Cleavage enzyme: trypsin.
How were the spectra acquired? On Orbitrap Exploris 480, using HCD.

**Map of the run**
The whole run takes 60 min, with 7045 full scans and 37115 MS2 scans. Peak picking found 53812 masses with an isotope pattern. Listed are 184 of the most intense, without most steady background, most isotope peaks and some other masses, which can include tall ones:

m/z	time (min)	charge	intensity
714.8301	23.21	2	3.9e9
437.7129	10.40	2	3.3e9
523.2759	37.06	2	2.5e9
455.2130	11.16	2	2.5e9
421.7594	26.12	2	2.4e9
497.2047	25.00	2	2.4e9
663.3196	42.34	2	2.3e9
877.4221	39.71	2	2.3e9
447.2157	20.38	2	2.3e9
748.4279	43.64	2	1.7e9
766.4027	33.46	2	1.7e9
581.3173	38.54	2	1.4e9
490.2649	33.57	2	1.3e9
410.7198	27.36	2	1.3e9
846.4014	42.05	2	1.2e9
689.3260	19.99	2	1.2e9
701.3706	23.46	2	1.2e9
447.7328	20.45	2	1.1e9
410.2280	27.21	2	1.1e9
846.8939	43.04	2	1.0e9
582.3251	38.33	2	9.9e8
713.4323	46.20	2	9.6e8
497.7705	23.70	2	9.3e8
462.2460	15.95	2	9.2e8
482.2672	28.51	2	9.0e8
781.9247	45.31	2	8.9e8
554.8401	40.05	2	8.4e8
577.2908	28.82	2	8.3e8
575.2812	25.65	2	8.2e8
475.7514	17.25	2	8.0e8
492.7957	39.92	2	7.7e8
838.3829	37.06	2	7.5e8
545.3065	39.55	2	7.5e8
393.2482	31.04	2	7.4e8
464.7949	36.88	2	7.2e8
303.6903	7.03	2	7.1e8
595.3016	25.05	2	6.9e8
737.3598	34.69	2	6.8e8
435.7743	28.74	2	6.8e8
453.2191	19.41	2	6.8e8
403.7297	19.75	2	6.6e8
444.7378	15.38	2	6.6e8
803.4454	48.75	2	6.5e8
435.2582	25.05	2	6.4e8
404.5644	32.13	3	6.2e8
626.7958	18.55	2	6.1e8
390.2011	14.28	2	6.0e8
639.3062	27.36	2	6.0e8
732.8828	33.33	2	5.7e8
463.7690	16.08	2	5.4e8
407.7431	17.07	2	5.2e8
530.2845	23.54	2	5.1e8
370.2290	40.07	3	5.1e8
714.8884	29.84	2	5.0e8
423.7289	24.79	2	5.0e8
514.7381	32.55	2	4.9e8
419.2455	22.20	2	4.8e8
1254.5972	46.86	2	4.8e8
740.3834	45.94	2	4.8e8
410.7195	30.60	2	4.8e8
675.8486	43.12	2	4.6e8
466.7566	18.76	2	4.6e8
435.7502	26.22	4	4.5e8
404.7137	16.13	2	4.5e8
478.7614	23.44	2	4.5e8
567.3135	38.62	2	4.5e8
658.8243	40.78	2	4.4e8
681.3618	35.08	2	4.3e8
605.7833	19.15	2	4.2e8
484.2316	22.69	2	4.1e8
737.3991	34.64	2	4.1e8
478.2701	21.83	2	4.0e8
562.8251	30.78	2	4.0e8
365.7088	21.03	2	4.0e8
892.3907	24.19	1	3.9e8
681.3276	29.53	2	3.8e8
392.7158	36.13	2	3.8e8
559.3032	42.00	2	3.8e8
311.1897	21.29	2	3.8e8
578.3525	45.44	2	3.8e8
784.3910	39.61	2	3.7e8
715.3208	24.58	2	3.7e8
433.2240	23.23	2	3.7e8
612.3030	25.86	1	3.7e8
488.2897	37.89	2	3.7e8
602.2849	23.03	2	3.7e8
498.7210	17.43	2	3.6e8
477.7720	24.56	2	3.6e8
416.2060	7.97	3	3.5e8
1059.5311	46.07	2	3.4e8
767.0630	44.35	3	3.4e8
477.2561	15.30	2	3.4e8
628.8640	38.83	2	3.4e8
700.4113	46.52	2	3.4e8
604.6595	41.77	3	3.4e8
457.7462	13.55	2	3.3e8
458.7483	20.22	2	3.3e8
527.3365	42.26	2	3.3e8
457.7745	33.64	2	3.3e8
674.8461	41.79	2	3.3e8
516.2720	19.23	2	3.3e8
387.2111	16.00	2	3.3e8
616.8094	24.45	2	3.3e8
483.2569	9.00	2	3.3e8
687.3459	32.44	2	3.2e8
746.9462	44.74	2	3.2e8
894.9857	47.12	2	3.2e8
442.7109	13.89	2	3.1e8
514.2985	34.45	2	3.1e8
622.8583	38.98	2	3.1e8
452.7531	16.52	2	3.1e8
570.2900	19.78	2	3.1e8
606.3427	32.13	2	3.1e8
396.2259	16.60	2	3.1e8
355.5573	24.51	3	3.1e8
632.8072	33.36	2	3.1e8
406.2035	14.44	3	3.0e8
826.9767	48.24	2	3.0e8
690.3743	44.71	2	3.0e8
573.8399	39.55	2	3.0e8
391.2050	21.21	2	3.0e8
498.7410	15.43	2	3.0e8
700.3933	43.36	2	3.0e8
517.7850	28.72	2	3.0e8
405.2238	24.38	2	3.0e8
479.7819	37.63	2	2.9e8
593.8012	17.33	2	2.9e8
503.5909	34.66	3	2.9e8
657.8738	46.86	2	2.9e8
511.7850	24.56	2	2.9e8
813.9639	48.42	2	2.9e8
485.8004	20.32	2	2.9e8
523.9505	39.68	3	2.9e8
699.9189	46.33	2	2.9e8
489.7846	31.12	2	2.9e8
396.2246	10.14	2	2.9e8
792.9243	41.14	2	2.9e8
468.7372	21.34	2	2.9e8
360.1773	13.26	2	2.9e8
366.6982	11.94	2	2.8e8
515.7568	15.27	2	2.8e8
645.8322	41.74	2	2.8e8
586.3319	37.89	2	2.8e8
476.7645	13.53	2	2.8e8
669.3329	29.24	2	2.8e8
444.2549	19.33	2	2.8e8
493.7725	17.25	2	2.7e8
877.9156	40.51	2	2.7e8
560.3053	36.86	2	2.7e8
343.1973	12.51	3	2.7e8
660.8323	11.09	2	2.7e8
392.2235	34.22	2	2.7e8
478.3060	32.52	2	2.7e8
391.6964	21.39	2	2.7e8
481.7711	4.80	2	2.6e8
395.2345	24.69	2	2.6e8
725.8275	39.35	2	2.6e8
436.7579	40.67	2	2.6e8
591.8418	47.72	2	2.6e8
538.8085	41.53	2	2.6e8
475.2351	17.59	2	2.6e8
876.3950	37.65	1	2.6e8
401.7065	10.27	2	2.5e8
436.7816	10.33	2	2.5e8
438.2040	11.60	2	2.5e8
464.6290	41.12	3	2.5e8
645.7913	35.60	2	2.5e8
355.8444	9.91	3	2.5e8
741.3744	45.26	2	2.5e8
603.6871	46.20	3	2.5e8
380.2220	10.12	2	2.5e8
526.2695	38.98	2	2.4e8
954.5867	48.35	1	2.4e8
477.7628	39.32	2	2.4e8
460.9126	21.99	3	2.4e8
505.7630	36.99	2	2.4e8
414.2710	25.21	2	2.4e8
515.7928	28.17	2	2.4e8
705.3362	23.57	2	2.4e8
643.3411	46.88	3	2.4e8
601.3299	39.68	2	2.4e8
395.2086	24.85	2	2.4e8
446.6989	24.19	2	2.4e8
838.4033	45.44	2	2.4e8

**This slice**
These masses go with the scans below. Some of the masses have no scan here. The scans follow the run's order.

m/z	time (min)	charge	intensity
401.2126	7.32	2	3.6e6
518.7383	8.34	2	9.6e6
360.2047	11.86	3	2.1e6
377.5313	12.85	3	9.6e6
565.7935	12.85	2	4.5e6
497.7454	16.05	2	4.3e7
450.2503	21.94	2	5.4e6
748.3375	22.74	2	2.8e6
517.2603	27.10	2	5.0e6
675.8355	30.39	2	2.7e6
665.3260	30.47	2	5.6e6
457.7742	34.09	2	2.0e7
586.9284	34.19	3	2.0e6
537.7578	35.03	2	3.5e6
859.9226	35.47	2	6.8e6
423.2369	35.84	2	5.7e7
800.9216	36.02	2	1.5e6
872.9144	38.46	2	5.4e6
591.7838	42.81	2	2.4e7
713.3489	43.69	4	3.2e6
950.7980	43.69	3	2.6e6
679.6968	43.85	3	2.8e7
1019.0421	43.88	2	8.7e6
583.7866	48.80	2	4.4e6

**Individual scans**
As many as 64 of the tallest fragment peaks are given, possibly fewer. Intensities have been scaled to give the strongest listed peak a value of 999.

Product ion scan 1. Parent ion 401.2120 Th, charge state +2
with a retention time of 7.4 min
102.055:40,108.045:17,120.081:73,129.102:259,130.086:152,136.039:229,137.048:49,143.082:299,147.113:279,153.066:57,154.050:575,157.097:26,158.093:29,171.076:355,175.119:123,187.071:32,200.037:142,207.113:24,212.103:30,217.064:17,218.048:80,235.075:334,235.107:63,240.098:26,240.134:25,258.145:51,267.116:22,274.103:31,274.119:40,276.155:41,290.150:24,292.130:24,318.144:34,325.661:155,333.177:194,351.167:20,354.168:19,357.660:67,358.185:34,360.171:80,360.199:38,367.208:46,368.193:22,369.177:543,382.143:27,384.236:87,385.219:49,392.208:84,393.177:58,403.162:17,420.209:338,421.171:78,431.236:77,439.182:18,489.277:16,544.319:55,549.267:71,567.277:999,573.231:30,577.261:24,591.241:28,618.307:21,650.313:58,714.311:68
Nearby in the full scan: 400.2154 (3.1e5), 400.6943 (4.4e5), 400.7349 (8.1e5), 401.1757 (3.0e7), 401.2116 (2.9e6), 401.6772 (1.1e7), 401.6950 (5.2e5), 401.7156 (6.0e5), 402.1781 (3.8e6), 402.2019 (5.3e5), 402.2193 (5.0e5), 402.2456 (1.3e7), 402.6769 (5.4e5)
Match: QELANAR 90%
Marked peaks: 175.119 -> y1 | 392.208 -> precursor-H2O++ | 431.236 -> y4 | 544.319 -> y5 | 102.055 -> imm(E) | 360.199 -> y3 | 158.093 -> y1-NH3 | 240.098 -> b2-H2O | 354.168 -> b3-NH3

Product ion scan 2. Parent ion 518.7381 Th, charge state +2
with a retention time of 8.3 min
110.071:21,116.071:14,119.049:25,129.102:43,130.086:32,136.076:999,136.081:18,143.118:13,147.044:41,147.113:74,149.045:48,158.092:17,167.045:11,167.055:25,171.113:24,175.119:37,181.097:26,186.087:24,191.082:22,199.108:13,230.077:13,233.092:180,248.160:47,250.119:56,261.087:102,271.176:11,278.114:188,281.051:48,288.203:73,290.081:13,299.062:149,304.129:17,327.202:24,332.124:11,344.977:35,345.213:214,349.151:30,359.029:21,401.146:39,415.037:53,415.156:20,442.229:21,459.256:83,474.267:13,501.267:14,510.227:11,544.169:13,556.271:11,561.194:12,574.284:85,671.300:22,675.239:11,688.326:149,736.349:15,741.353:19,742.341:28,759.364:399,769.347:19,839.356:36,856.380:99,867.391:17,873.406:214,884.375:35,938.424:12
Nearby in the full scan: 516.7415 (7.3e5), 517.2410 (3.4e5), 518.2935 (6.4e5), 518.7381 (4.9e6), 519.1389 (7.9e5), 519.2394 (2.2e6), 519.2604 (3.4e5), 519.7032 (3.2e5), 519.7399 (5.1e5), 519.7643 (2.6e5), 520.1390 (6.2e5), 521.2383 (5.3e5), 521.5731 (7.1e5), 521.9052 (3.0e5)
Match: YNANDNPTK 99%
Marked peaks: 136.076 -> imm(Y) | 759.364 -> y7 | 873.406 -> y8 | 345.213 -> y3 | 278.114 -> b2 | 688.326 -> y6 | 261.087 -> b2-NH3 | 856.380 -> y8-NH3 | 574.284 -> y5 | 459.256 -> y4 | 147.113 -> y1 | 250.119 -> a2 | 248.160 -> y2 | 129.102 -> y1-H2O | 130.086 -> y1-NH3 | 349.151 -> b3 | 742.341 -> y7-NH3 | 181.097 -> internal-PT-H2O | 171.113 -> internal-PT-CO | 186.087 -> internal-NA | 327.202 -> y3-H2O | 671.300 -> y6-NH3 | 442.229 -> y4-NH3 | 415.156 -> internal-NAND | 741.353 -> y7-H2O | 158.092 -> internal-NA-CO | 199.108 -> internal-PT | 230.077 -> internal-ND | 561.194 -> b5-NH3 | 332.124 -> b3-NH3 | 556.271 -> y5-H2O | 510.227 -> precursor-NH3++ | 675.239 -> b6-NH3

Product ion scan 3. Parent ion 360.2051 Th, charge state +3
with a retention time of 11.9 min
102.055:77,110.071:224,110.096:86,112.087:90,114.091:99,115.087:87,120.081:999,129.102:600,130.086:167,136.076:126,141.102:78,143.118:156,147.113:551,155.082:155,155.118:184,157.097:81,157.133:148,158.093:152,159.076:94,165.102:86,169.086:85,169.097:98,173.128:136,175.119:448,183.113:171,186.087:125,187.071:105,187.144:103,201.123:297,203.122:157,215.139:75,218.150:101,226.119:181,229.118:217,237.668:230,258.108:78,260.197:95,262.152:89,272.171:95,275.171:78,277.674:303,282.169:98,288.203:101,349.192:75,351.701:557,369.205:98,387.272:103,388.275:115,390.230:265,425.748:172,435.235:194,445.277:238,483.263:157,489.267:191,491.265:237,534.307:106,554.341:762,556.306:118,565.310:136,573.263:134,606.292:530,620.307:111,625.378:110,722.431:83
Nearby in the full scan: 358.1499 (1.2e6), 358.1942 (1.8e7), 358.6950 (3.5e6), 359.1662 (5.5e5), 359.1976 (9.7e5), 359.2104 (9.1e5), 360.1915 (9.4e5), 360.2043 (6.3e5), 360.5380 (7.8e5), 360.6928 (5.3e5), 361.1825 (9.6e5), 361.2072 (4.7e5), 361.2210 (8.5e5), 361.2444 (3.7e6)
Match: LDAGPAPGKPR 99%
Marked peaks: 554.341 -> y5 | 175.119 -> y1 | 277.674 -> y5++ | 201.123 -> a2 | 390.230 -> y8++ | 229.118 -> b2 | 226.119 -> internal-AGP | 425.748 -> y9++ | 483.263 -> y10++ | 158.093 -> y1-NH3 | 625.378 -> y6 | 272.171 -> y2 | 112.087 -> imm(R-NH3) | 722.431 -> y7

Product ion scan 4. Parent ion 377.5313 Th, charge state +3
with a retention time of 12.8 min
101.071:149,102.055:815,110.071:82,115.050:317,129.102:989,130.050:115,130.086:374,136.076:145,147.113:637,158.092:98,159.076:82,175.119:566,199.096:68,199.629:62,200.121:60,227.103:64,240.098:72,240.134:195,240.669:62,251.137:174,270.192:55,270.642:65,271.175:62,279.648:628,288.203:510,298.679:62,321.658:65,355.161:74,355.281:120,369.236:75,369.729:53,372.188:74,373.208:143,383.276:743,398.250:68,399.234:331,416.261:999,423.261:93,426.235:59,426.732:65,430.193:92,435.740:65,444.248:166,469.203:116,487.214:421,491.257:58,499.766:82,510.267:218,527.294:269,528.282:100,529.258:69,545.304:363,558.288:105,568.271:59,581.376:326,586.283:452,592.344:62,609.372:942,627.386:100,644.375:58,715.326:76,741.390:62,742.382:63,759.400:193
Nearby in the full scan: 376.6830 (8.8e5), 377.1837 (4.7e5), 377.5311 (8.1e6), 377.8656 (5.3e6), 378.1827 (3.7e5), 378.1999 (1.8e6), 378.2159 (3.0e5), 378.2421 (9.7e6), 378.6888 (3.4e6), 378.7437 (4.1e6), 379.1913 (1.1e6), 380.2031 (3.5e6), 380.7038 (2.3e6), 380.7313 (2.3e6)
Match: GGEKDVEQIR 99%
Marked peaks: 416.261 -> y3 | 102.055 -> imm(E) | 175.119 -> y1 | 288.203 -> y2 | 586.283 -> b6 | 487.214 -> b5 | 545.304 -> y4 | 399.234 -> y3-NH3 | 115.050 -> b2 | 527.294 -> y4-H2O | 759.400 -> y6 | 444.248 -> y7++ | 101.071 -> imm(Q) | 469.203 -> b5-H2O | 558.288 -> a6 | 528.282 -> y4-NH3 | 158.092 -> y1-NH3 | 430.193 -> internal-GEKD | 499.766 -> y8-H2O++ | 715.326 -> b7 | 355.161 -> b4-NH3 | 372.188 -> b4 | 398.250 -> y3-H2O | 435.740 -> y7-NH3++ | 271.175 -> y2-NH3 | 741.390 -> y6-H2O | 200.121 -> y3-NH3++ | 568.271 -> b6-H2O | 644.375 -> y5 | 270.192 -> y2-H2O

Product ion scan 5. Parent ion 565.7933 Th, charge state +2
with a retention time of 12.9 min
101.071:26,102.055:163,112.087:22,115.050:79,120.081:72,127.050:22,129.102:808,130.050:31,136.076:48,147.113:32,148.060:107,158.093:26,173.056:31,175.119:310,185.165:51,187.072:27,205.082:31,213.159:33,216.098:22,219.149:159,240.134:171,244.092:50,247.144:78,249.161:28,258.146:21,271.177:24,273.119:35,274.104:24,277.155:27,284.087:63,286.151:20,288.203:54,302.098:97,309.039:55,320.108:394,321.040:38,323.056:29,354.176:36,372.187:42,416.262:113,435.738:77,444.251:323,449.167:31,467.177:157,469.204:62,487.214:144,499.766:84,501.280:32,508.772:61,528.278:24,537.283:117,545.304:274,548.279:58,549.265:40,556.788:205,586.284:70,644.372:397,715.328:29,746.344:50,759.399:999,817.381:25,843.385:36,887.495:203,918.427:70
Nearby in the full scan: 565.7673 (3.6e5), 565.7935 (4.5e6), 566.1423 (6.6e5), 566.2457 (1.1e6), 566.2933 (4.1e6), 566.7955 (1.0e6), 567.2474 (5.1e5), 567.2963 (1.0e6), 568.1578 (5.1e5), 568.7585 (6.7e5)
The same neutral mass as scan 4, at another charge and at about the same time. Shared peaks include scan 4's b7, y1, y2, y3, y4, y5, y6 and y7++.
Match: GGEKDVEQIR 99%
Marked peaks: 759.399 -> y6 | 644.372 -> y5 | 444.251 -> y7++ | 175.119 -> y1 | 545.304 -> y4 | 556.788 -> precursor-H2O++ | 887.495 -> y7 | 240.134 -> internal-EK-H2O | 102.055 -> imm(E) | 487.214 -> b5 | 537.283 -> y9++ | 416.262 -> y3 | 499.766 -> y8-H2O++ | 115.050 -> b2 | 435.738 -> y7-NH3++ | 586.284 -> b6 | 469.204 -> b5-H2O | 508.772 -> y8++ | 288.203 -> y2 | 244.092 -> b3 | 372.187 -> b4 | 354.176 -> b4-H2O | 843.385 -> b8 | 715.328 -> b7 | 187.072 -> internal-GE | 101.071 -> imm(Q) | 158.093 -> y1-NH3 | 271.177 -> y2-NH3 | 528.278 -> y4-NH3 | 216.098 -> a3 | 112.087 -> imm(R-NH3) | 258.146 -> internal-EK

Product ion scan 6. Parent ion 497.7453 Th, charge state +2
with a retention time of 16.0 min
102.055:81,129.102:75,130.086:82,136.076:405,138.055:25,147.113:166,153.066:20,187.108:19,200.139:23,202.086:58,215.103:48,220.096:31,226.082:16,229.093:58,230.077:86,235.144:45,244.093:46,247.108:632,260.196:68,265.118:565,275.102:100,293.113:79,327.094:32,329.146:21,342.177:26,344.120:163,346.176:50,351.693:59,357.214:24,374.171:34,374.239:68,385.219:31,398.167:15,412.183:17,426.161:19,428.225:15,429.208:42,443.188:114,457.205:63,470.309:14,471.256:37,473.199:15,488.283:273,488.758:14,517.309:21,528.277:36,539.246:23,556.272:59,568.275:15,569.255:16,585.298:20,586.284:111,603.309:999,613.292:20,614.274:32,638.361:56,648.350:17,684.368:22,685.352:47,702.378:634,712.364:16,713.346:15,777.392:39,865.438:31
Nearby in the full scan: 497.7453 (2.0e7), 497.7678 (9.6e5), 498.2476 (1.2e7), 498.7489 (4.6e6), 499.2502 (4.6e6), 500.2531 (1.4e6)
Match: EYVDNNIK 99%
Marked peaks: 603.309 -> y5 | 702.378 -> y6 | 265.118 -> a2 | 136.076 -> imm(Y) | 488.283 -> y4 | 147.113 -> y1 | 344.120 -> internal-DNN | 443.188 -> internal-VDNN | 586.284 -> y5-NH3 | 275.102 -> b2-H2O | 230.077 -> internal-DN | 130.086 -> y1-NH3 | 102.055 -> a1 | 293.113 -> b2 | 129.102 -> y1-H2O | 260.196 -> y2 | 374.239 -> y3 | 457.205 -> internal-DNNI | 351.693 -> y6++ | 229.093 -> internal-NN | 215.103 -> internal-VD | 685.352 -> y6-NH3 | 471.256 -> y4-NH3 | 374.171 -> b3-H2O | 865.438 -> y7 | 342.177 -> internal-NNI | 357.214 -> y3-NH3 | 684.368 -> y6-H2O | 329.146 -> internal-VDN | 585.298 -> y5-H2O | 187.108 -> internal-VD-CO

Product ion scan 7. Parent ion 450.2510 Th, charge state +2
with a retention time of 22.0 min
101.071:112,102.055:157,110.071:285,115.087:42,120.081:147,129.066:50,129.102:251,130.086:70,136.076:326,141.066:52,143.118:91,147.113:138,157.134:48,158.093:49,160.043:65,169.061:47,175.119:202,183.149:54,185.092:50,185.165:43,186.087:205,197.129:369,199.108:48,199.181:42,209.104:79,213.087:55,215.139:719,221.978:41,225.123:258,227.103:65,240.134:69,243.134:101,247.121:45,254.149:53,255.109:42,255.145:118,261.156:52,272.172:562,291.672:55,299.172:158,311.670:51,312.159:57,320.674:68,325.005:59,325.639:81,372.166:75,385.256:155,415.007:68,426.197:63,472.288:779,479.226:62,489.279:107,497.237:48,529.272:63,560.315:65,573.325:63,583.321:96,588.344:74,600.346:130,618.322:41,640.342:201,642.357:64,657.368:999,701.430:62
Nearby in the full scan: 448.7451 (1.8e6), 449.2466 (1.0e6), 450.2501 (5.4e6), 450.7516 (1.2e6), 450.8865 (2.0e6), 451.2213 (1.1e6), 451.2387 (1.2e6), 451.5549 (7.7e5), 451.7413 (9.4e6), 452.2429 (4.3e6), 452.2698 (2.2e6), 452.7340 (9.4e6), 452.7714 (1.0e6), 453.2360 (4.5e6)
Match: ELGQSLPR 99%
Marked peaks: 657.368 -> y6 | 472.288 -> y4 | 215.139 -> a2 | 272.172 -> y2 | 225.123 -> b2-H2O | 186.087 -> internal-GQ | 175.119 -> y1 | 640.342 -> y6-NH3 | 299.172 -> internal-LGQ | 102.055 -> a1 | 385.256 -> y3 | 600.346 -> y5 | 255.145 -> y2-NH3 | 101.071 -> imm(Q) | 243.134 -> b2 | 583.321 -> y5-NH3 | 320.674 -> y6-NH3++ | 291.672 -> y5-H2O++ | 158.093 -> y1-NH3 | 497.237 -> b5-H2O

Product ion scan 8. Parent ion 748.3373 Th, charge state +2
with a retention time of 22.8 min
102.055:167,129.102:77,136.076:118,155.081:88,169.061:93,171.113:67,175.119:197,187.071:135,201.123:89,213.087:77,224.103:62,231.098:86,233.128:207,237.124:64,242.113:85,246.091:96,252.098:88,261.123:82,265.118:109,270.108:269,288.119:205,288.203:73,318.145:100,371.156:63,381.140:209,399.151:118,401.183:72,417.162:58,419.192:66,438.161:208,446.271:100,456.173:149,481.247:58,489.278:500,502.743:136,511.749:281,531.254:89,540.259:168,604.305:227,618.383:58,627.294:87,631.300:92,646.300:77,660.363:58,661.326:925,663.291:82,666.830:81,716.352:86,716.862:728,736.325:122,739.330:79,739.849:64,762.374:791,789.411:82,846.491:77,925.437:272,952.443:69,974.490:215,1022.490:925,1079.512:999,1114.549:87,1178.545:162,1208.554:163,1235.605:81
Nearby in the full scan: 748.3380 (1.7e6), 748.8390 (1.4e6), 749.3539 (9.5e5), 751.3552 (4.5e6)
Match: EGTEGPYTGN(+0.98)GGSLR 99%
Marked peaks: 1079.512 -> y11 | 1022.490 -> y10 | 661.326 -> y7 | 762.374 -> y8 | 489.278 -> y5 | 511.749 -> y10++ | 925.437 -> y9 | 270.108 -> b3-H2O | 604.305 -> y6 | 233.128 -> internal-PY-CO | 288.119 -> b3 | 175.119 -> y1 | 540.259 -> y11++ | 102.055 -> a1 | 1208.554 -> y12 | 456.173 -> b5-H2O | 502.743 -> y10-H2O++ | 187.071 -> b2 | 399.151 -> b4-H2O | 136.076 -> imm(Y) | 265.118 -> internal-YT | 318.145 -> internal-GPY | 169.061 -> b2-H2O | 201.123 -> internal-SL | 531.254 -> y11-H2O++ | 155.081 -> internal-GP | 231.098 -> internal-TE | 261.123 -> internal-PY | 739.330 -> precursor-H2O++ | 213.087 -> internal-TE-H2O | 646.300 -> y13-H2O++ | 288.203 -> y2 | 419.192 -> internal-GPYT | 237.124 -> internal-YT-CO | 417.162 -> b4

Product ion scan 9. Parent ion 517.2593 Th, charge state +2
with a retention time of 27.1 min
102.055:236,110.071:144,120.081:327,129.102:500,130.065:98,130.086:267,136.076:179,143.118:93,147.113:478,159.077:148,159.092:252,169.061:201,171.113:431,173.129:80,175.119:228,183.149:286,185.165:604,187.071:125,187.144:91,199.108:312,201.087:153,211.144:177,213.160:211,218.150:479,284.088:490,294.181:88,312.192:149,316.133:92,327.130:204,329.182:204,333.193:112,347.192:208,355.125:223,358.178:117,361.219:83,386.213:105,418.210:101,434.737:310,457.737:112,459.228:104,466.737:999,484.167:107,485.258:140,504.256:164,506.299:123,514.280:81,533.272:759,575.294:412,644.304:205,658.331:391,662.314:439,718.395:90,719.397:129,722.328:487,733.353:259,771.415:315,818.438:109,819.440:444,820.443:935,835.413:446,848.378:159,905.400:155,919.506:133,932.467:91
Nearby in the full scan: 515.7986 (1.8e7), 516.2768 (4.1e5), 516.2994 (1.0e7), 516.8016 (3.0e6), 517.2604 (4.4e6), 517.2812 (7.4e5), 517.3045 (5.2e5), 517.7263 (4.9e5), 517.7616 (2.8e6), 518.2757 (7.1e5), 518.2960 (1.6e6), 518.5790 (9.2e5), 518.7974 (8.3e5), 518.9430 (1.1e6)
Match: TPLM(+15.99)AGNWK 99%
Marked peaks: 466.737 -> y8++ | 129.102 -> y1-H2O | 722.328 -> y6 | 147.113 -> y1 | 835.413 -> y7 | 171.113 -> a2 | 575.294 -> y5 | 658.331 -> y6-CH4SO | 771.415 -> y7-CH4SO | 199.108 -> b2 | 434.737 -> y8-CH4SO++ | 130.086 -> y1-NH3 | 159.092 -> imm(W) | 504.256 -> y4 | 312.192 -> b3 | 485.258 -> precursor-CH4SO++ | 358.178 -> internal-PLM(+15.99) | 333.193 -> y2 | 386.213 -> y7-CH4SO++ | 459.228 -> b4 | 418.210 -> y7++ | 932.467 -> y8 | 294.181 -> b3-H2O

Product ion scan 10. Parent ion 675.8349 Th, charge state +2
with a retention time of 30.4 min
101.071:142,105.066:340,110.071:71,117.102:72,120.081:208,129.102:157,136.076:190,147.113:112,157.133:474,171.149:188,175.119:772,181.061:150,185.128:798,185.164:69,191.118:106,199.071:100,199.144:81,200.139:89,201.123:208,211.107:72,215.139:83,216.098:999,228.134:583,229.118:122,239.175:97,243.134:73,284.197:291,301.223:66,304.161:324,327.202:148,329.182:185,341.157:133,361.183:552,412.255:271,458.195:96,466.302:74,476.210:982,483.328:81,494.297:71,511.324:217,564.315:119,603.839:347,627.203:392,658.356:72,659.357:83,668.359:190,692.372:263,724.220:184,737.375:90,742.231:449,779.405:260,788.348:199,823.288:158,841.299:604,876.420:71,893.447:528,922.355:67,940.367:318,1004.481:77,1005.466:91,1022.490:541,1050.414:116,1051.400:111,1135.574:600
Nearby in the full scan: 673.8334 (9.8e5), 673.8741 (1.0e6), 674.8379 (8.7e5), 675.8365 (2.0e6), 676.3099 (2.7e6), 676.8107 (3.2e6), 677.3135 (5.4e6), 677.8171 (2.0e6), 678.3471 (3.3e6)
Match: SQLENSGAFIER 99%
Marked peaks: 216.098 -> b2 | 175.119 -> y1 | 1135.574 -> y10 | 1022.490 -> y9 | 893.447 -> y8 | 304.161 -> y2 | 692.372 -> y6 | 779.405 -> y7 | 120.081 -> imm(F) | 329.182 -> b3 | 101.071 -> imm(Q) | 564.315 -> y4 | 199.071 -> b2-NH3 | 1005.466 -> y9-NH3 | 1004.481 -> y9-H2O | 876.420 -> y8-NH3

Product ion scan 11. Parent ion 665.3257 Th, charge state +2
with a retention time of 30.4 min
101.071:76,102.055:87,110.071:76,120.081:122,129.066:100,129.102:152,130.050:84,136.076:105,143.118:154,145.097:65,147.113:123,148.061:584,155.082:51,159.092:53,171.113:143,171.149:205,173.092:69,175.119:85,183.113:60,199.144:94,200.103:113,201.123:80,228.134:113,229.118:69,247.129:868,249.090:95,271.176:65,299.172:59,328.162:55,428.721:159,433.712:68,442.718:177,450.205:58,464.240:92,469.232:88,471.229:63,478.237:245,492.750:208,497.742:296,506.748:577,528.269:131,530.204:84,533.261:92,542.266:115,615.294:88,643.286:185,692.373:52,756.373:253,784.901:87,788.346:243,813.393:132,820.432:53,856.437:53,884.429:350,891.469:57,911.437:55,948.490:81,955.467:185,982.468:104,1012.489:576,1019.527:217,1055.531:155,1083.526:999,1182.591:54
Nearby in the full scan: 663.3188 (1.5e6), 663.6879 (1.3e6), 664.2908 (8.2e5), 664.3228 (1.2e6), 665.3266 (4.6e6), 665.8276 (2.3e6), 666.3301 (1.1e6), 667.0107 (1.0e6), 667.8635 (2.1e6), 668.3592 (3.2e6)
Match: SM(+15.99)TGHLLGAAGAVE 98%
Marked peaks: 1083.526 -> b12 | 247.129 -> y2 | 148.061 -> y1 | 506.748 -> b11++ | 1012.489 -> b11 | 884.429 -> b9 | 497.742 -> b11-H2O++ | 756.373 -> b7 | 478.237 -> b10++ | 1019.527 -> b12-CH4SO | 643.286 -> b6 | 955.467 -> b10 | 442.718 -> b9++ | 1055.531 -> a12 | 143.118 -> internal-LG-CO | 171.113 -> internal-LG | 813.393 -> b8 | 542.266 -> b12++ | 200.103 -> internal-GAA | 228.134 -> internal-GAV | 129.066 -> internal-GA | 249.090 -> internal-M(+15.99)T | 533.261 -> b12-H2O++ | 469.232 -> b10-H2O++ | 615.294 -> a6 | 102.055 -> imm(E) | 130.050 -> y1-H2O | 530.204 -> b5 | 948.490 -> b11-CH4SO | 110.071 -> imm(H) | 101.071 -> internal-GA-CO | 229.118 -> y2-H2O | 433.712 -> b9-H2O++ | 299.172 -> internal-AGAV | 891.469 -> b10-CH4SO | 1182.591 -> b13 | 820.432 -> b9-CH4SO | 856.437 -> a9 | 692.373 -> b7-CH4SO

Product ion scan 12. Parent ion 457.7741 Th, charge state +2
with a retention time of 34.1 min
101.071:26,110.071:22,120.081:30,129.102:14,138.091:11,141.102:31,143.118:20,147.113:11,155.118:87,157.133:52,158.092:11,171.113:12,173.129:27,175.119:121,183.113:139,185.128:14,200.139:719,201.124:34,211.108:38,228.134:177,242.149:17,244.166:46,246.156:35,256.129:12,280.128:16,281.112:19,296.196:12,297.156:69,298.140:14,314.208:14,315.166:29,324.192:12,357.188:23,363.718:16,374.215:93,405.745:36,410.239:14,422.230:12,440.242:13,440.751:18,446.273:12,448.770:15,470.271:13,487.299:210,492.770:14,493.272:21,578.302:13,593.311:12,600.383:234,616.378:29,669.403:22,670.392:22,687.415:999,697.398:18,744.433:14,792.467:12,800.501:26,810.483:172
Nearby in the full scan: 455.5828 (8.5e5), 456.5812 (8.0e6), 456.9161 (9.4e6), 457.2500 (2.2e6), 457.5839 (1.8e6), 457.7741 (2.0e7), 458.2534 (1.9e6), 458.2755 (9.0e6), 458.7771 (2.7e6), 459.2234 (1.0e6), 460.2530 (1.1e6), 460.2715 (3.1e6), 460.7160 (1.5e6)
Match: NLSLLQAR 99%
Marked peaks: 687.415 -> y6 | 200.139 -> a2 | 600.383 -> y5 | 487.299 -> y4 | 228.134 -> b2 | 183.113 -> internal-LS-H2O | 175.119 -> y1 | 374.215 -> y3 | 297.156 -> b3-H2O | 211.108 -> b2-NH3 | 246.156 -> y2 | 201.124 -> internal-LS | 315.166 -> b3 | 173.129 -> internal-LS-CO | 800.501 -> y7 | 101.071 -> imm(Q) | 357.188 -> y3-NH3 | 670.392 -> y6-NH3 | 242.149 -> internal-LQ | 448.770 -> precursor-H2O++ | 298.140 -> b3-NH3 | 314.208 -> internal-LSL | 410.239 -> b4-H2O | 470.271 -> y4-NH3 | 296.196 -> internal-LSL-H2O | 158.092 -> y1-NH3

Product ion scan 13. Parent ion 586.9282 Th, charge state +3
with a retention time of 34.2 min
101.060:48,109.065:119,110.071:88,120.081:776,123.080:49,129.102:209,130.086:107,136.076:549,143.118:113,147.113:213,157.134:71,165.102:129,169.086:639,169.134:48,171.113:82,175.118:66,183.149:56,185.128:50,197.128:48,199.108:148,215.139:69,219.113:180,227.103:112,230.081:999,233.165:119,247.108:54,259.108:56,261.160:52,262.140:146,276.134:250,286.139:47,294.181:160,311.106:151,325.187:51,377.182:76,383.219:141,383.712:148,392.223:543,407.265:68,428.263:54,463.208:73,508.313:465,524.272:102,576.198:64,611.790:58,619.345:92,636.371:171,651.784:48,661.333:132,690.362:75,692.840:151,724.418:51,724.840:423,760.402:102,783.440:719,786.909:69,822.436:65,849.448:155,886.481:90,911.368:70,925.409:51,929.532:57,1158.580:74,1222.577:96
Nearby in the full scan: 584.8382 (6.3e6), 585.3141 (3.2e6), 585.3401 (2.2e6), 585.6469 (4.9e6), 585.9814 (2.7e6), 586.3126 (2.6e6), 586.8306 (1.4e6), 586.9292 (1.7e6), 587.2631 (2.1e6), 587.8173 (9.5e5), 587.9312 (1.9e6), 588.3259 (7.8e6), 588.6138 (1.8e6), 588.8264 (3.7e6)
Match: YM(+15.99)PESM(+15.99)DIVHYVDK 99%
Marked peaks: 136.076 -> imm(Y) | 724.840 -> y12++ | 147.113 -> y1 | 129.102 -> y1-H2O | 311.106 -> b2 | 692.840 -> y12-CH4SO++ | 262.140 -> y2 | 661.333 -> y5 | 130.086 -> y1-NH3 | 524.272 -> y4 | 760.402 -> y6 | 1222.577 -> y10 | 110.071 -> imm(H) | 1158.580 -> y10-CH4SO | 576.198 -> internal-PESM(+15.99)D | 611.790 -> y10++ | 247.108 -> b2-CH4SO

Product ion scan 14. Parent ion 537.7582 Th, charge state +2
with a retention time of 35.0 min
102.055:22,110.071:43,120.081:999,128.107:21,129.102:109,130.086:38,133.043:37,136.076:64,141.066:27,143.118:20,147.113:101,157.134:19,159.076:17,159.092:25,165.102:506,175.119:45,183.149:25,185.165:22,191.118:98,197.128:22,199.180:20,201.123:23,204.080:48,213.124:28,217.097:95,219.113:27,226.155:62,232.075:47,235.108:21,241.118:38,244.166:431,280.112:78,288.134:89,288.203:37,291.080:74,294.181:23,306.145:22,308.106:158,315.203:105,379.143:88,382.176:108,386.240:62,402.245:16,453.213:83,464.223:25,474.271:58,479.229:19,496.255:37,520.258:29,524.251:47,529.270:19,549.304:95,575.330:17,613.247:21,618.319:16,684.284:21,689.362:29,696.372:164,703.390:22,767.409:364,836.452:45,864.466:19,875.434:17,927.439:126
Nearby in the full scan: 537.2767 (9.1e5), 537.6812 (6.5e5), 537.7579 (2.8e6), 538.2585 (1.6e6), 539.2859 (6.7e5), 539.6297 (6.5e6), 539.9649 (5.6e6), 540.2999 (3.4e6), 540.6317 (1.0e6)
Match: FC(+57.02)AFYAAPK 99%
Marked peaks: 120.081 -> imm(F) | 244.166 -> y2 | 767.409 -> y7 | 696.372 -> y6 | 308.106 -> b2 | 927.439 -> y8 | 129.102 -> y1-H2O | 382.176 -> internal-AFY | 315.203 -> y3 | 147.113 -> y1 | 191.118 -> internal-AF-CO | 549.304 -> y5 | 379.143 -> b3 | 453.213 -> internal-AFYA | 280.112 -> a2 | 136.076 -> imm(Y) | 386.240 -> y4 | 226.155 -> y2-H2O | 204.080 -> internal-C(+57.02)A-CO | 232.075 -> internal-C(+57.02)A | 130.086 -> y1-NH3 | 133.043 -> imm(C(cam)) | 219.113 -> internal-AF | 464.223 -> y8++ | 306.145 -> internal-YAA | 235.108 -> internal-YA

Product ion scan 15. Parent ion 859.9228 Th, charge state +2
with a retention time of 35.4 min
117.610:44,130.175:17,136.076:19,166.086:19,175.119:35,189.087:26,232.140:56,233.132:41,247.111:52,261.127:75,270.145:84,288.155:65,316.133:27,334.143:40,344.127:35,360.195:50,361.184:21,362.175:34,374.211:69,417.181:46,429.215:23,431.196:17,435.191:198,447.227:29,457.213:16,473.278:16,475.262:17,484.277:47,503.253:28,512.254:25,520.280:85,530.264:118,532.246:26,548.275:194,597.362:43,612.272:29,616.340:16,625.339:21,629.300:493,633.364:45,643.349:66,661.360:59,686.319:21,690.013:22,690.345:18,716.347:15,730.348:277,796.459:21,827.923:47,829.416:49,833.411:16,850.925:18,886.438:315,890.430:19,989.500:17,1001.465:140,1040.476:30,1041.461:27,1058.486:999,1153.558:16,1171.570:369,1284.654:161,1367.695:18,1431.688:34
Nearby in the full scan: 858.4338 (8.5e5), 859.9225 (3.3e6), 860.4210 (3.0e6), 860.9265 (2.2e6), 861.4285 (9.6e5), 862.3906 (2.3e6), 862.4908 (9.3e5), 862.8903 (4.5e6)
Match: TSVM(+15.99)LIGDGVTPGNEGR 99%
Marked peaks: 1058.486 -> y11 | 629.300 -> y6 | 1171.570 -> y12 | 886.438 -> y9 | 730.348 -> y7 | 435.191 -> b4 | 548.275 -> b5 | 1284.654 -> y13 | 1001.465 -> y10 | 530.264 -> b5-H2O | 520.280 -> a5 | 270.145 -> b3-H2O | 261.127 -> internal-M(+15.99)L | 374.211 -> internal-M(+15.99)LI | 643.349 -> b6-H2O | 288.155 -> b3 | 661.360 -> b6 | 232.140 -> y2 | 247.111 -> internal-VM(+15.99) | 360.195 -> internal-VM(+15.99)L | 829.416 -> y8 | 827.923 -> precursor-CH4SO++ | 484.277 -> b5-CH4SO | 417.181 -> b4-H2O | 633.364 -> a6 | 597.362 -> b6-CH4SO | 233.132 -> internal-M(+15.99)L-CO | 334.143 -> internal-SVM(+15.99) | 175.119 -> y1 | 1431.688 -> y14 | 1040.476 -> y11-H2O | 447.227 -> internal-SVM(+15.99)L | 612.272 -> y6-NH3 | 316.133 -> internal-SVM(+15.99)-H2O | 1041.461 -> y11-NH3 | 532.246 -> y5 | 189.087 -> b2 | 361.184 -> y3 | 890.430 -> b9 | 1367.695 -> y14-CH4SO | 850.925 -> precursor-H2O++ | 989.500 -> b10 | 473.278 -> internal-VM(+15.99)LI | 833.411 -> b8 | 457.213 -> y4-H2O | 1153.558 -> y12-H2O | 716.347 -> y14++

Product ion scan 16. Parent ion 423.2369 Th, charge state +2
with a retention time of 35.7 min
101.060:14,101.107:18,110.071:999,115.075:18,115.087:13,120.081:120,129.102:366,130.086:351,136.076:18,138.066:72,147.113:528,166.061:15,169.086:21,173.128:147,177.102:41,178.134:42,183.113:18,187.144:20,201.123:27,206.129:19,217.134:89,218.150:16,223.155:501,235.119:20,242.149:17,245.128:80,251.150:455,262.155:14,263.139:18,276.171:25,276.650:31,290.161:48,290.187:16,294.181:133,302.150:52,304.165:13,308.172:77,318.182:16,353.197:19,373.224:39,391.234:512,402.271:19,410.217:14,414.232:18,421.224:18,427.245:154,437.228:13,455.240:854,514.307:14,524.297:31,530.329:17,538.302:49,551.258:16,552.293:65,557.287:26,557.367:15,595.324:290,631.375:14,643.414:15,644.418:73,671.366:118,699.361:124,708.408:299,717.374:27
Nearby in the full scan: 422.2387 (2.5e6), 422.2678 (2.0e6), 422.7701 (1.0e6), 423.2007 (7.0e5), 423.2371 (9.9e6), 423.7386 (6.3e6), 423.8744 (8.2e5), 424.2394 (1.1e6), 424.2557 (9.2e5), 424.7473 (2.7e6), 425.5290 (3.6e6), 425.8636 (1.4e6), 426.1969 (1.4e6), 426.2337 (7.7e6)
Match: HLGFPFK 99%
Marked peaks: 110.071 -> imm(H) | 455.240 -> b4 | 147.113 -> y1 | 391.234 -> y3 | 223.155 -> a2 | 251.150 -> b2 | 129.102 -> y1-H2O | 130.086 -> y1-NH3 | 708.408 -> y6 | 595.324 -> y5 | 427.245 -> a4 | 294.181 -> y2 | 699.361 -> b6 | 120.081 -> imm(F) | 671.366 -> a6 | 217.134 -> internal-FP-CO | 245.128 -> internal-FP | 308.172 -> b3 | 552.293 -> b5 | 302.150 -> internal-GFP | 538.302 -> y4 | 290.161 -> b3-H2O | 373.224 -> y3-H2O | 524.297 -> a5 | 276.650 -> b5++ | 276.171 -> y2-H2O | 101.107 -> imm(K) | 414.232 -> precursor-H2O++ | 318.182 -> internal-LGF | 437.228 -> b4-H2O

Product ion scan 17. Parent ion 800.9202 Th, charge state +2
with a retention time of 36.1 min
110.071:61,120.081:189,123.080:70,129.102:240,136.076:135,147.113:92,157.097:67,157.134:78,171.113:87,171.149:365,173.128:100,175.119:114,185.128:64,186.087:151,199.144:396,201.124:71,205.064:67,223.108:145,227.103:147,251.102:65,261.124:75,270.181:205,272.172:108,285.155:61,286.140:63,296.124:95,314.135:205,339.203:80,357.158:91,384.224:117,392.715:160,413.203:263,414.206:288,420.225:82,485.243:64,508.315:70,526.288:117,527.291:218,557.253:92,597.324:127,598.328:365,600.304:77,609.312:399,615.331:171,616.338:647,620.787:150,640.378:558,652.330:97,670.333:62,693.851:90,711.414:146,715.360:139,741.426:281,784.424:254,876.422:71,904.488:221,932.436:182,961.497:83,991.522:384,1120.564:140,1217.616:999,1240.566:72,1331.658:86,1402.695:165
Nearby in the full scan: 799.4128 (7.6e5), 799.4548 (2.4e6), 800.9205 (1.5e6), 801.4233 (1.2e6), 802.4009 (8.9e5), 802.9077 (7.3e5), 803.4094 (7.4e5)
Match: VVANPESYTPGTLPR 99%
Marked peaks: 1217.616 -> y11 | 640.378 -> y6 | 609.312 -> y11++ | 199.144 -> b2 | 991.522 -> y9 | 171.149 -> a2 | 741.426 -> y7 | 904.488 -> y8 | 270.181 -> b3 | 314.135 -> internal-PES | 1402.695 -> y13 | 186.087 -> internal-AN | 227.103 -> internal-PE | 223.108 -> internal-SY-CO | 1120.564 -> y10 | 136.076 -> imm(Y) | 384.224 -> b4 | 175.119 -> y1 | 272.172 -> y2 | 296.124 -> internal-PES-H2O | 171.113 -> internal-VA | 1331.658 -> y12 | 600.304 -> y11-H2O++ | 251.102 -> internal-SY | 285.155 -> internal-VAN

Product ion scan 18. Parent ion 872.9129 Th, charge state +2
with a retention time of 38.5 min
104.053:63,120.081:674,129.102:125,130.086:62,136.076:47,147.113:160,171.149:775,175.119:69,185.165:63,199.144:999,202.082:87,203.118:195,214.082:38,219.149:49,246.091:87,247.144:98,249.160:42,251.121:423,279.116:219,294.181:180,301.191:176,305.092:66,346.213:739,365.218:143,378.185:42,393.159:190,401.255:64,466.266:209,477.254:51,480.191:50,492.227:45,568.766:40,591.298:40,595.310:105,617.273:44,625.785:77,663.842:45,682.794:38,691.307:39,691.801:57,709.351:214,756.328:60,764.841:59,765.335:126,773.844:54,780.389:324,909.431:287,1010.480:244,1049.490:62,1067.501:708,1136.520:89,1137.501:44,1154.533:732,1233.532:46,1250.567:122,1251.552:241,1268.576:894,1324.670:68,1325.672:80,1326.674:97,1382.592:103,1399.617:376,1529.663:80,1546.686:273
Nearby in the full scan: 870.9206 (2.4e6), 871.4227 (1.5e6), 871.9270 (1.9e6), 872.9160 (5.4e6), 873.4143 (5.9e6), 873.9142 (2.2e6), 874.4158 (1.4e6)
Match: VVFMNSGTEANETAFK 99%
Marked peaks: 199.144 -> b2 | 1268.576 -> y12 | 171.149 -> a2 | 346.213 -> b3 | 1154.533 -> y11 | 1067.501 -> y10 | 120.081 -> imm(F) | 251.121 -> internal-FM-CO | 1399.617 -> y13 | 780.389 -> y7 | 909.431 -> y8 | 1546.686 -> y14 | 1010.480 -> y9 | 1251.552 -> y12-NH3 | 279.116 -> internal-FM | 709.351 -> y6 | 466.266 -> y4 | 393.159 -> internal-FMN | 294.181 -> y2 | 147.113 -> y1 | 365.218 -> y3 | 765.335 -> y14-NH3++ | 129.102 -> y1-H2O | 1250.567 -> y12-H2O | 595.310 -> y5 | 1382.592 -> y13-NH3 | 247.144 -> internal-VF | 1136.520 -> y11-H2O | 246.091 -> internal-MN | 202.082 -> internal-NS | 1529.663 -> y14-NH3 | 625.785 -> y12-H2O++ | 104.053 -> imm(M) | 1049.490 -> y10-H2O | 130.086 -> y1-NH3 | 764.841 -> y14-H2O++ | 691.801 -> y13-NH3++ | 773.844 -> y14++ | 477.254 -> b4 | 480.191 -> internal-FMNS | 219.149 -> internal-VF-CO | 492.227 -> internal-VFMN | 1137.501 -> y11-NH3 | 378.185 -> internal-VFM | 591.298 -> b5 | 568.766 -> y11-H2O++ | 691.307 -> y13-H2O++

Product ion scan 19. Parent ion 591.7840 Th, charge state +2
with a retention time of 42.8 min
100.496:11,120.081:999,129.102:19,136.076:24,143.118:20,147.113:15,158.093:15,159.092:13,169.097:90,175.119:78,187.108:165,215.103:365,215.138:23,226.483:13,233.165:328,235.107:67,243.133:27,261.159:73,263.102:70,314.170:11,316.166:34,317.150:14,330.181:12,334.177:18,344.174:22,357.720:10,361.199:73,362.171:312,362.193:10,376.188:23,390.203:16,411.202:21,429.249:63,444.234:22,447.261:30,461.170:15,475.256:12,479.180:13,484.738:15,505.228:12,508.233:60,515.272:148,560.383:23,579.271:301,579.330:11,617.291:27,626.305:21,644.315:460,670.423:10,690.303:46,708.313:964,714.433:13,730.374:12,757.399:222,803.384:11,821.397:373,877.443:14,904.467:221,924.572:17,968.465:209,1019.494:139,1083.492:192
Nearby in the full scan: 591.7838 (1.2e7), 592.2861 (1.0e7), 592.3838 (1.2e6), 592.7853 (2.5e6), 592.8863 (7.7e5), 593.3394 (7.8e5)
Match: VDFIEAM(+15.99)WR 99%
Marked peaks: 120.081 -> imm(F) | 708.313 -> y5 | 644.315 -> y5-CH4SO | 821.397 -> y6 | 215.103 -> b2 | 233.165 -> internal-FI-CO | 362.171 -> b3 | 579.271 -> y4 | 757.399 -> y6-CH4SO | 904.467 -> y7-CH4SO | 968.465 -> y7 | 1083.492 -> y8 | 187.108 -> a2 | 515.272 -> y4-CH4SO | 1019.494 -> y8-CH4SO | 175.119 -> y1 | 361.199 -> y2 | 261.159 -> internal-FI | 263.102 -> internal-DF | 235.107 -> internal-DF-CO | 508.233 -> y3 | 690.303 -> y5-H2O | 447.261 -> a4 | 243.133 -> internal-IE | 376.188 -> internal-DFI | 215.138 -> internal-IE-CO | 344.174 -> y2-NH3 | 444.234 -> y3-CH4SO | 411.202 -> y6++ | 334.177 -> a3 | 390.203 -> internal-FIE | 158.093 -> y1-NH3 | 484.738 -> y7++ | 159.092 -> imm(W) | 475.256 -> b4 | 505.228 -> internal-DFIE | 803.384 -> y6-H2O | 314.170 -> internal-IEA

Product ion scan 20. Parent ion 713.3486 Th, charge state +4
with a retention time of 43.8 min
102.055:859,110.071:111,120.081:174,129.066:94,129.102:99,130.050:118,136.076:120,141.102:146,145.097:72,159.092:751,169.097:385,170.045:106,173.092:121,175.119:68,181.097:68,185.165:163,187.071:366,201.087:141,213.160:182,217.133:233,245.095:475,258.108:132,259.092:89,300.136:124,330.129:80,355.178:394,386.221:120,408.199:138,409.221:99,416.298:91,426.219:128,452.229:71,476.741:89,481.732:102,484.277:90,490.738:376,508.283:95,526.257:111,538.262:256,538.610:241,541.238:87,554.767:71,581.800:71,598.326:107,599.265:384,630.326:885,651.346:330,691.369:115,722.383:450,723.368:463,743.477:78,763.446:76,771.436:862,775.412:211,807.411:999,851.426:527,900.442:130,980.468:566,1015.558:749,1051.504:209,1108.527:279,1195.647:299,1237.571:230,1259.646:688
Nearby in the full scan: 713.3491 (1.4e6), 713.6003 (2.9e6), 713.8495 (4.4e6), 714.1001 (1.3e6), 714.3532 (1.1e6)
Match: TAVHELAEEAGEPAWPM(+15.99)PFPEELRK 99%
Marked peaks: 807.411 -> y13++ | 630.326 -> y10++ | 771.436 -> y6 | 102.055 -> imm(E) | 159.092 -> imm(W) | 1015.558 -> y8 | 1259.646 -> y10 | 980.468 -> b9 | 851.426 -> b8 | 245.095 -> internal-PM(+15.99) | 723.368 -> y11++ | 722.383 -> b7 | 355.178 -> internal-PAW | 169.097 -> internal-PA | 599.265 -> internal-PAWPM(+15.99) | 490.738 -> b9++ | 187.071 -> internal-GE | 651.346 -> b6 | 1195.647 -> y10-CH4SO | 1108.527 -> b11 | 538.262 -> b5 | 538.610 -> y13+++ | 1237.571 -> b12 | 775.412 -> y13-CH4SO++ | 1051.504 -> b10 | 120.081 -> imm(F) | 141.102 -> internal-PA-CO | 201.087 -> internal-AE | 258.108 -> internal-EAG | 900.442 -> y15++ | 426.219 -> b8++ | 173.092 -> b2 | 386.221 -> y6++ | 691.369 -> y11-CH4SO++ | 526.257 -> b10++ | 110.071 -> imm(H) | 598.326 -> y10-CH4SO++ | 481.732 -> b9-H2O++ | 129.102 -> y1-H2O | 409.221 -> b4 | 508.283 -> y8++ | 129.066 -> internal-AG | 416.298 -> y3 | 259.092 -> internal-EE | 330.129 -> internal-AEE | 145.097 -> a2 | 581.800 -> y9++ | 554.767 -> b11++ | 452.229 -> internal-PAWP

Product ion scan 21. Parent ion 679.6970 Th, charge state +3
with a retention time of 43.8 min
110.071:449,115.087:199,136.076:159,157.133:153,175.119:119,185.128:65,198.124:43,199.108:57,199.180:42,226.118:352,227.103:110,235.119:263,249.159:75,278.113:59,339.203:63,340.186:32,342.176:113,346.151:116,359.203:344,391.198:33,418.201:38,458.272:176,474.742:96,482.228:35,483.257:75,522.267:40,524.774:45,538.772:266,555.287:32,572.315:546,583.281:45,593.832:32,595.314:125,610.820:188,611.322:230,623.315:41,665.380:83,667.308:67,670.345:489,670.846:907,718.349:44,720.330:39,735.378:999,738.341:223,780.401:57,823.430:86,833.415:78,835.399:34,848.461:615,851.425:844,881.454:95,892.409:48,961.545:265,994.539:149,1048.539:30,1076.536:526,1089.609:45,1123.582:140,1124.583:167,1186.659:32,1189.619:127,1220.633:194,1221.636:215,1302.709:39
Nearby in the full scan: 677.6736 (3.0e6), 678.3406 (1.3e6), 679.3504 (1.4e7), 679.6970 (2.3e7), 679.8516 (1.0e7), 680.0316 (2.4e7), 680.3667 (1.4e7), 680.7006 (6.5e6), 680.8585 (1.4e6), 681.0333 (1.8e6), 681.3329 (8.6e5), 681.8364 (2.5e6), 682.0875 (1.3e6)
Match: AIAEHTDLPQILYNVPSR 99%
Marked peaks: 735.378 -> y6 | 851.425 -> b8 | 848.461 -> y7 | 572.315 -> y5 | 1076.536 -> b10 | 110.071 -> imm(H) | 226.118 -> internal-PQ | 359.203 -> y3 | 538.772 -> b10++ | 961.545 -> y8 | 738.341 -> b7 | 458.272 -> y4 | 136.076 -> imm(Y) | 157.133 -> a2 | 1189.619 -> b11 | 595.314 -> b11++ | 175.119 -> y1 | 342.176 -> y3-NH3 | 474.742 -> b9++ | 823.430 -> a8 | 833.415 -> b8-H2O | 185.128 -> b2 | 339.203 -> internal-LPQ | 278.113 -> internal-YN | 1089.609 -> y9 | 718.349 -> y6-NH3 | 198.124 -> internal-PQ-CO | 623.315 -> b6 | 522.267 -> b5 | 720.330 -> b7-H2O | 1302.709 -> b12 | 391.198 -> internal-LYN | 1186.659 -> y10 | 555.287 -> y5-NH3 | 593.832 -> y10++ | 1048.539 -> a10
Looks chimeric with: HPELTDMVIFR, 2+, precursor 679.35. Ions: 235.119 -> b2 | 665.380 -> y5 | 780.401 -> y6 | 881.454 -> y7 | 994.539 -> y8 | 1123.582 -> y9 | 1220.633 -> y10

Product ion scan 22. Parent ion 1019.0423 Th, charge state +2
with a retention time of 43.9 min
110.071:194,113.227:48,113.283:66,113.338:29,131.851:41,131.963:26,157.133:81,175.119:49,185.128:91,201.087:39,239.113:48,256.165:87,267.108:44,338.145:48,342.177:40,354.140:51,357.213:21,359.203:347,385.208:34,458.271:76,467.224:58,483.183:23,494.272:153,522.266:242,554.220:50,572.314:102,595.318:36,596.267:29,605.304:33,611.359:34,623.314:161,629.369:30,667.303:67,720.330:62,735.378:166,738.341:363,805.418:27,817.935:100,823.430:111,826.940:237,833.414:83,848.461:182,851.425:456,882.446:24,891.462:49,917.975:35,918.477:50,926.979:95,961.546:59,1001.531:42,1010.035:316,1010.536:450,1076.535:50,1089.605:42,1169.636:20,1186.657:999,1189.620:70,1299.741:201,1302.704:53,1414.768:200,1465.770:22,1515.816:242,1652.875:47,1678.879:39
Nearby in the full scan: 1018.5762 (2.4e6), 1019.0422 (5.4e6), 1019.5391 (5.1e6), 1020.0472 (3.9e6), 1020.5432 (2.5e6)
The same neutral mass as scan 21, in a different charge state and at about the same time. Recurring here: that scan's y3, y4, y5, y6, y7, y8, y9 and y10.
Match: AIAEHTDLPQILYNVPSR 99%
Marked peaks: 1186.657 -> y10 | 851.425 -> b8 | 1010.536 -> precursor-NH3++ | 738.341 -> b7 | 359.203 -> y3 | 1010.035 -> precursor-H2O++ | 1515.816 -> y13 | 522.266 -> b5 | 826.940 -> y14++ | 1299.741 -> y11 | 1414.768 -> y12 | 110.071 -> imm(H) | 848.461 -> y7 | 735.378 -> y6 | 623.314 -> b6 | 494.272 -> a5 | 823.430 -> a8 | 572.314 -> y5 | 817.935 -> y14-H2O++ | 926.979 -> y16++ | 185.128 -> b2 | 256.165 -> b3 | 833.414 -> b8-H2O | 157.133 -> a2 | 458.271 -> y4 | 1189.620 -> b11 | 720.330 -> b7-H2O | 961.546 -> y8 | 467.224 -> internal-HTDL | 1302.704 -> b12 | 354.140 -> internal-HTD | 918.477 -> y16-H2O++ isotope | 1076.535 -> b10 | 175.119 -> y1 | 891.462 -> y15++ | 338.145 -> internal-AEH | 239.113 -> internal-HT | 1652.875 -> y14 | 267.108 -> internal-EH | 1089.605 -> y9 | 342.177 -> y3-NH3 | 201.087 -> internal-AE | 1678.879 -> b15 | 595.318 -> b11++ | 917.975 -> y16-H2O++ | 385.208 -> b4 | 605.304 -> b6-H2O | 483.183 -> internal-EHTD | 1465.770 -> b13 | 357.213 -> a4 | 1169.636 -> y10-NH3

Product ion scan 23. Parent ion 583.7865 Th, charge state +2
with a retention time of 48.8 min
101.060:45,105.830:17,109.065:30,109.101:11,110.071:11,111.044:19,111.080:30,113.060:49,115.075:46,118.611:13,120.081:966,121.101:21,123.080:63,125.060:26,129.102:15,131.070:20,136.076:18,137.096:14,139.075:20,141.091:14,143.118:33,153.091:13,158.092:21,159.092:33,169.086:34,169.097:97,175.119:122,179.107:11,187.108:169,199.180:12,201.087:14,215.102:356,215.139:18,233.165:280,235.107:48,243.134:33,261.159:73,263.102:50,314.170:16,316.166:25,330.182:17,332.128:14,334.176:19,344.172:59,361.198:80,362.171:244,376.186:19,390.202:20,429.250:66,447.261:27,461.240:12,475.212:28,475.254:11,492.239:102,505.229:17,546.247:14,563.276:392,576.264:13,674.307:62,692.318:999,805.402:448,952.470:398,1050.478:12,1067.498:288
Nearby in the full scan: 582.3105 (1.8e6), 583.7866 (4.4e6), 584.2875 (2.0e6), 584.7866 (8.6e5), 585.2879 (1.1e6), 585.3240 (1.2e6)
Compared with scan 19, this peptide measures about 15.99 Da lighter. Recurring here: that scan's b2, b3, b4, y1 and y2. Moved by the same mass: scan 19's y3 to 492.239, y4 to 563.276, y5 to 692.318, y6 to 805.402, y7 to 952.470.
Match: VDFIEAMWR 99%
Marked peaks: 692.318 -> y5 | 120.081 -> imm(F) | 805.402 -> y6 | 952.470 -> y7 | 563.276 -> y4 | 215.102 -> b2 | 1067.498 -> y8 | 233.165 -> internal-FI-CO | 362.171 -> b3 | 187.108 -> a2 | 175.119 -> y1 | 492.239 -> y3 | 361.198 -> y2 | 261.159 -> internal-FI | 674.307 -> y5-H2O | 344.172 -> y2-NH3 | 263.102 -> internal-DF | 235.107 -> internal-DF-CO | 243.134 -> internal-IE | 159.092 -> imm(W) | 475.212 -> y3-NH3 | 447.261 -> a4 | 158.092 -> y1-NH3 | 390.202 -> internal-FIE | 334.176 -> a3 | 376.186 -> internal-DFI | 215.139 -> internal-IE-CO | 505.229 -> internal-DFIE | 314.170 -> internal-IEA | 546.247 -> y4-NH3 | 332.128 -> internal-EAM | 201.087 -> internal-EA | 1050.478 -> y8-NH3 | 461.240 -> internal-FIEA | 475.254 -> b4

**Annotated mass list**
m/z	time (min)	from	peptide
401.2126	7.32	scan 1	QELANAR
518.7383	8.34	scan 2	YNANDNPTK
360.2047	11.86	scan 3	LDAGPAPGKPR
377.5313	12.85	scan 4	GGEKDVEQIR
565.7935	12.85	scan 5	GGEKDVEQIR
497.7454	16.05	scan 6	EYVDNNIK
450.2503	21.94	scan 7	ELGQSLPR
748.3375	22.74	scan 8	EGTEGPYTGN(+0.98)GGSLR
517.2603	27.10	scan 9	TPLM(+15.99)AGNWK
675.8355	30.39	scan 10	SQLENSGAFIER
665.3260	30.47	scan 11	SM(+15.99)TGHLLGAAGAVE
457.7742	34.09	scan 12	NLSLLQAR
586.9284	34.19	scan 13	YM(+15.99)PESM(+15.99)DIVHYVDK
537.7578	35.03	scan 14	FC(+57.02)AFYAAPK
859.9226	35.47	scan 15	TSVM(+15.99)LIGDGVTPGNEGR
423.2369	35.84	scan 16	HLGFPFK
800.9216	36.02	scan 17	VVANPESYTPGTLPR
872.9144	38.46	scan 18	VVFMNSGTEANETAFK
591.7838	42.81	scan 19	VDFIEAM(+15.99)WR
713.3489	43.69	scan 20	TAVHELAEEAGEPAWPM(+15.99)PFPEELRK
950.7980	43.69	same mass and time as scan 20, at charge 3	TAVHELAEEAGEPAWPM(+15.99)PFPEELRK
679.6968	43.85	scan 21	AIAEHTDLPQILYNVPSR
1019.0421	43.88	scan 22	AIAEHTDLPQILYNVPSR
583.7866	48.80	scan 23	VDFIEAMWR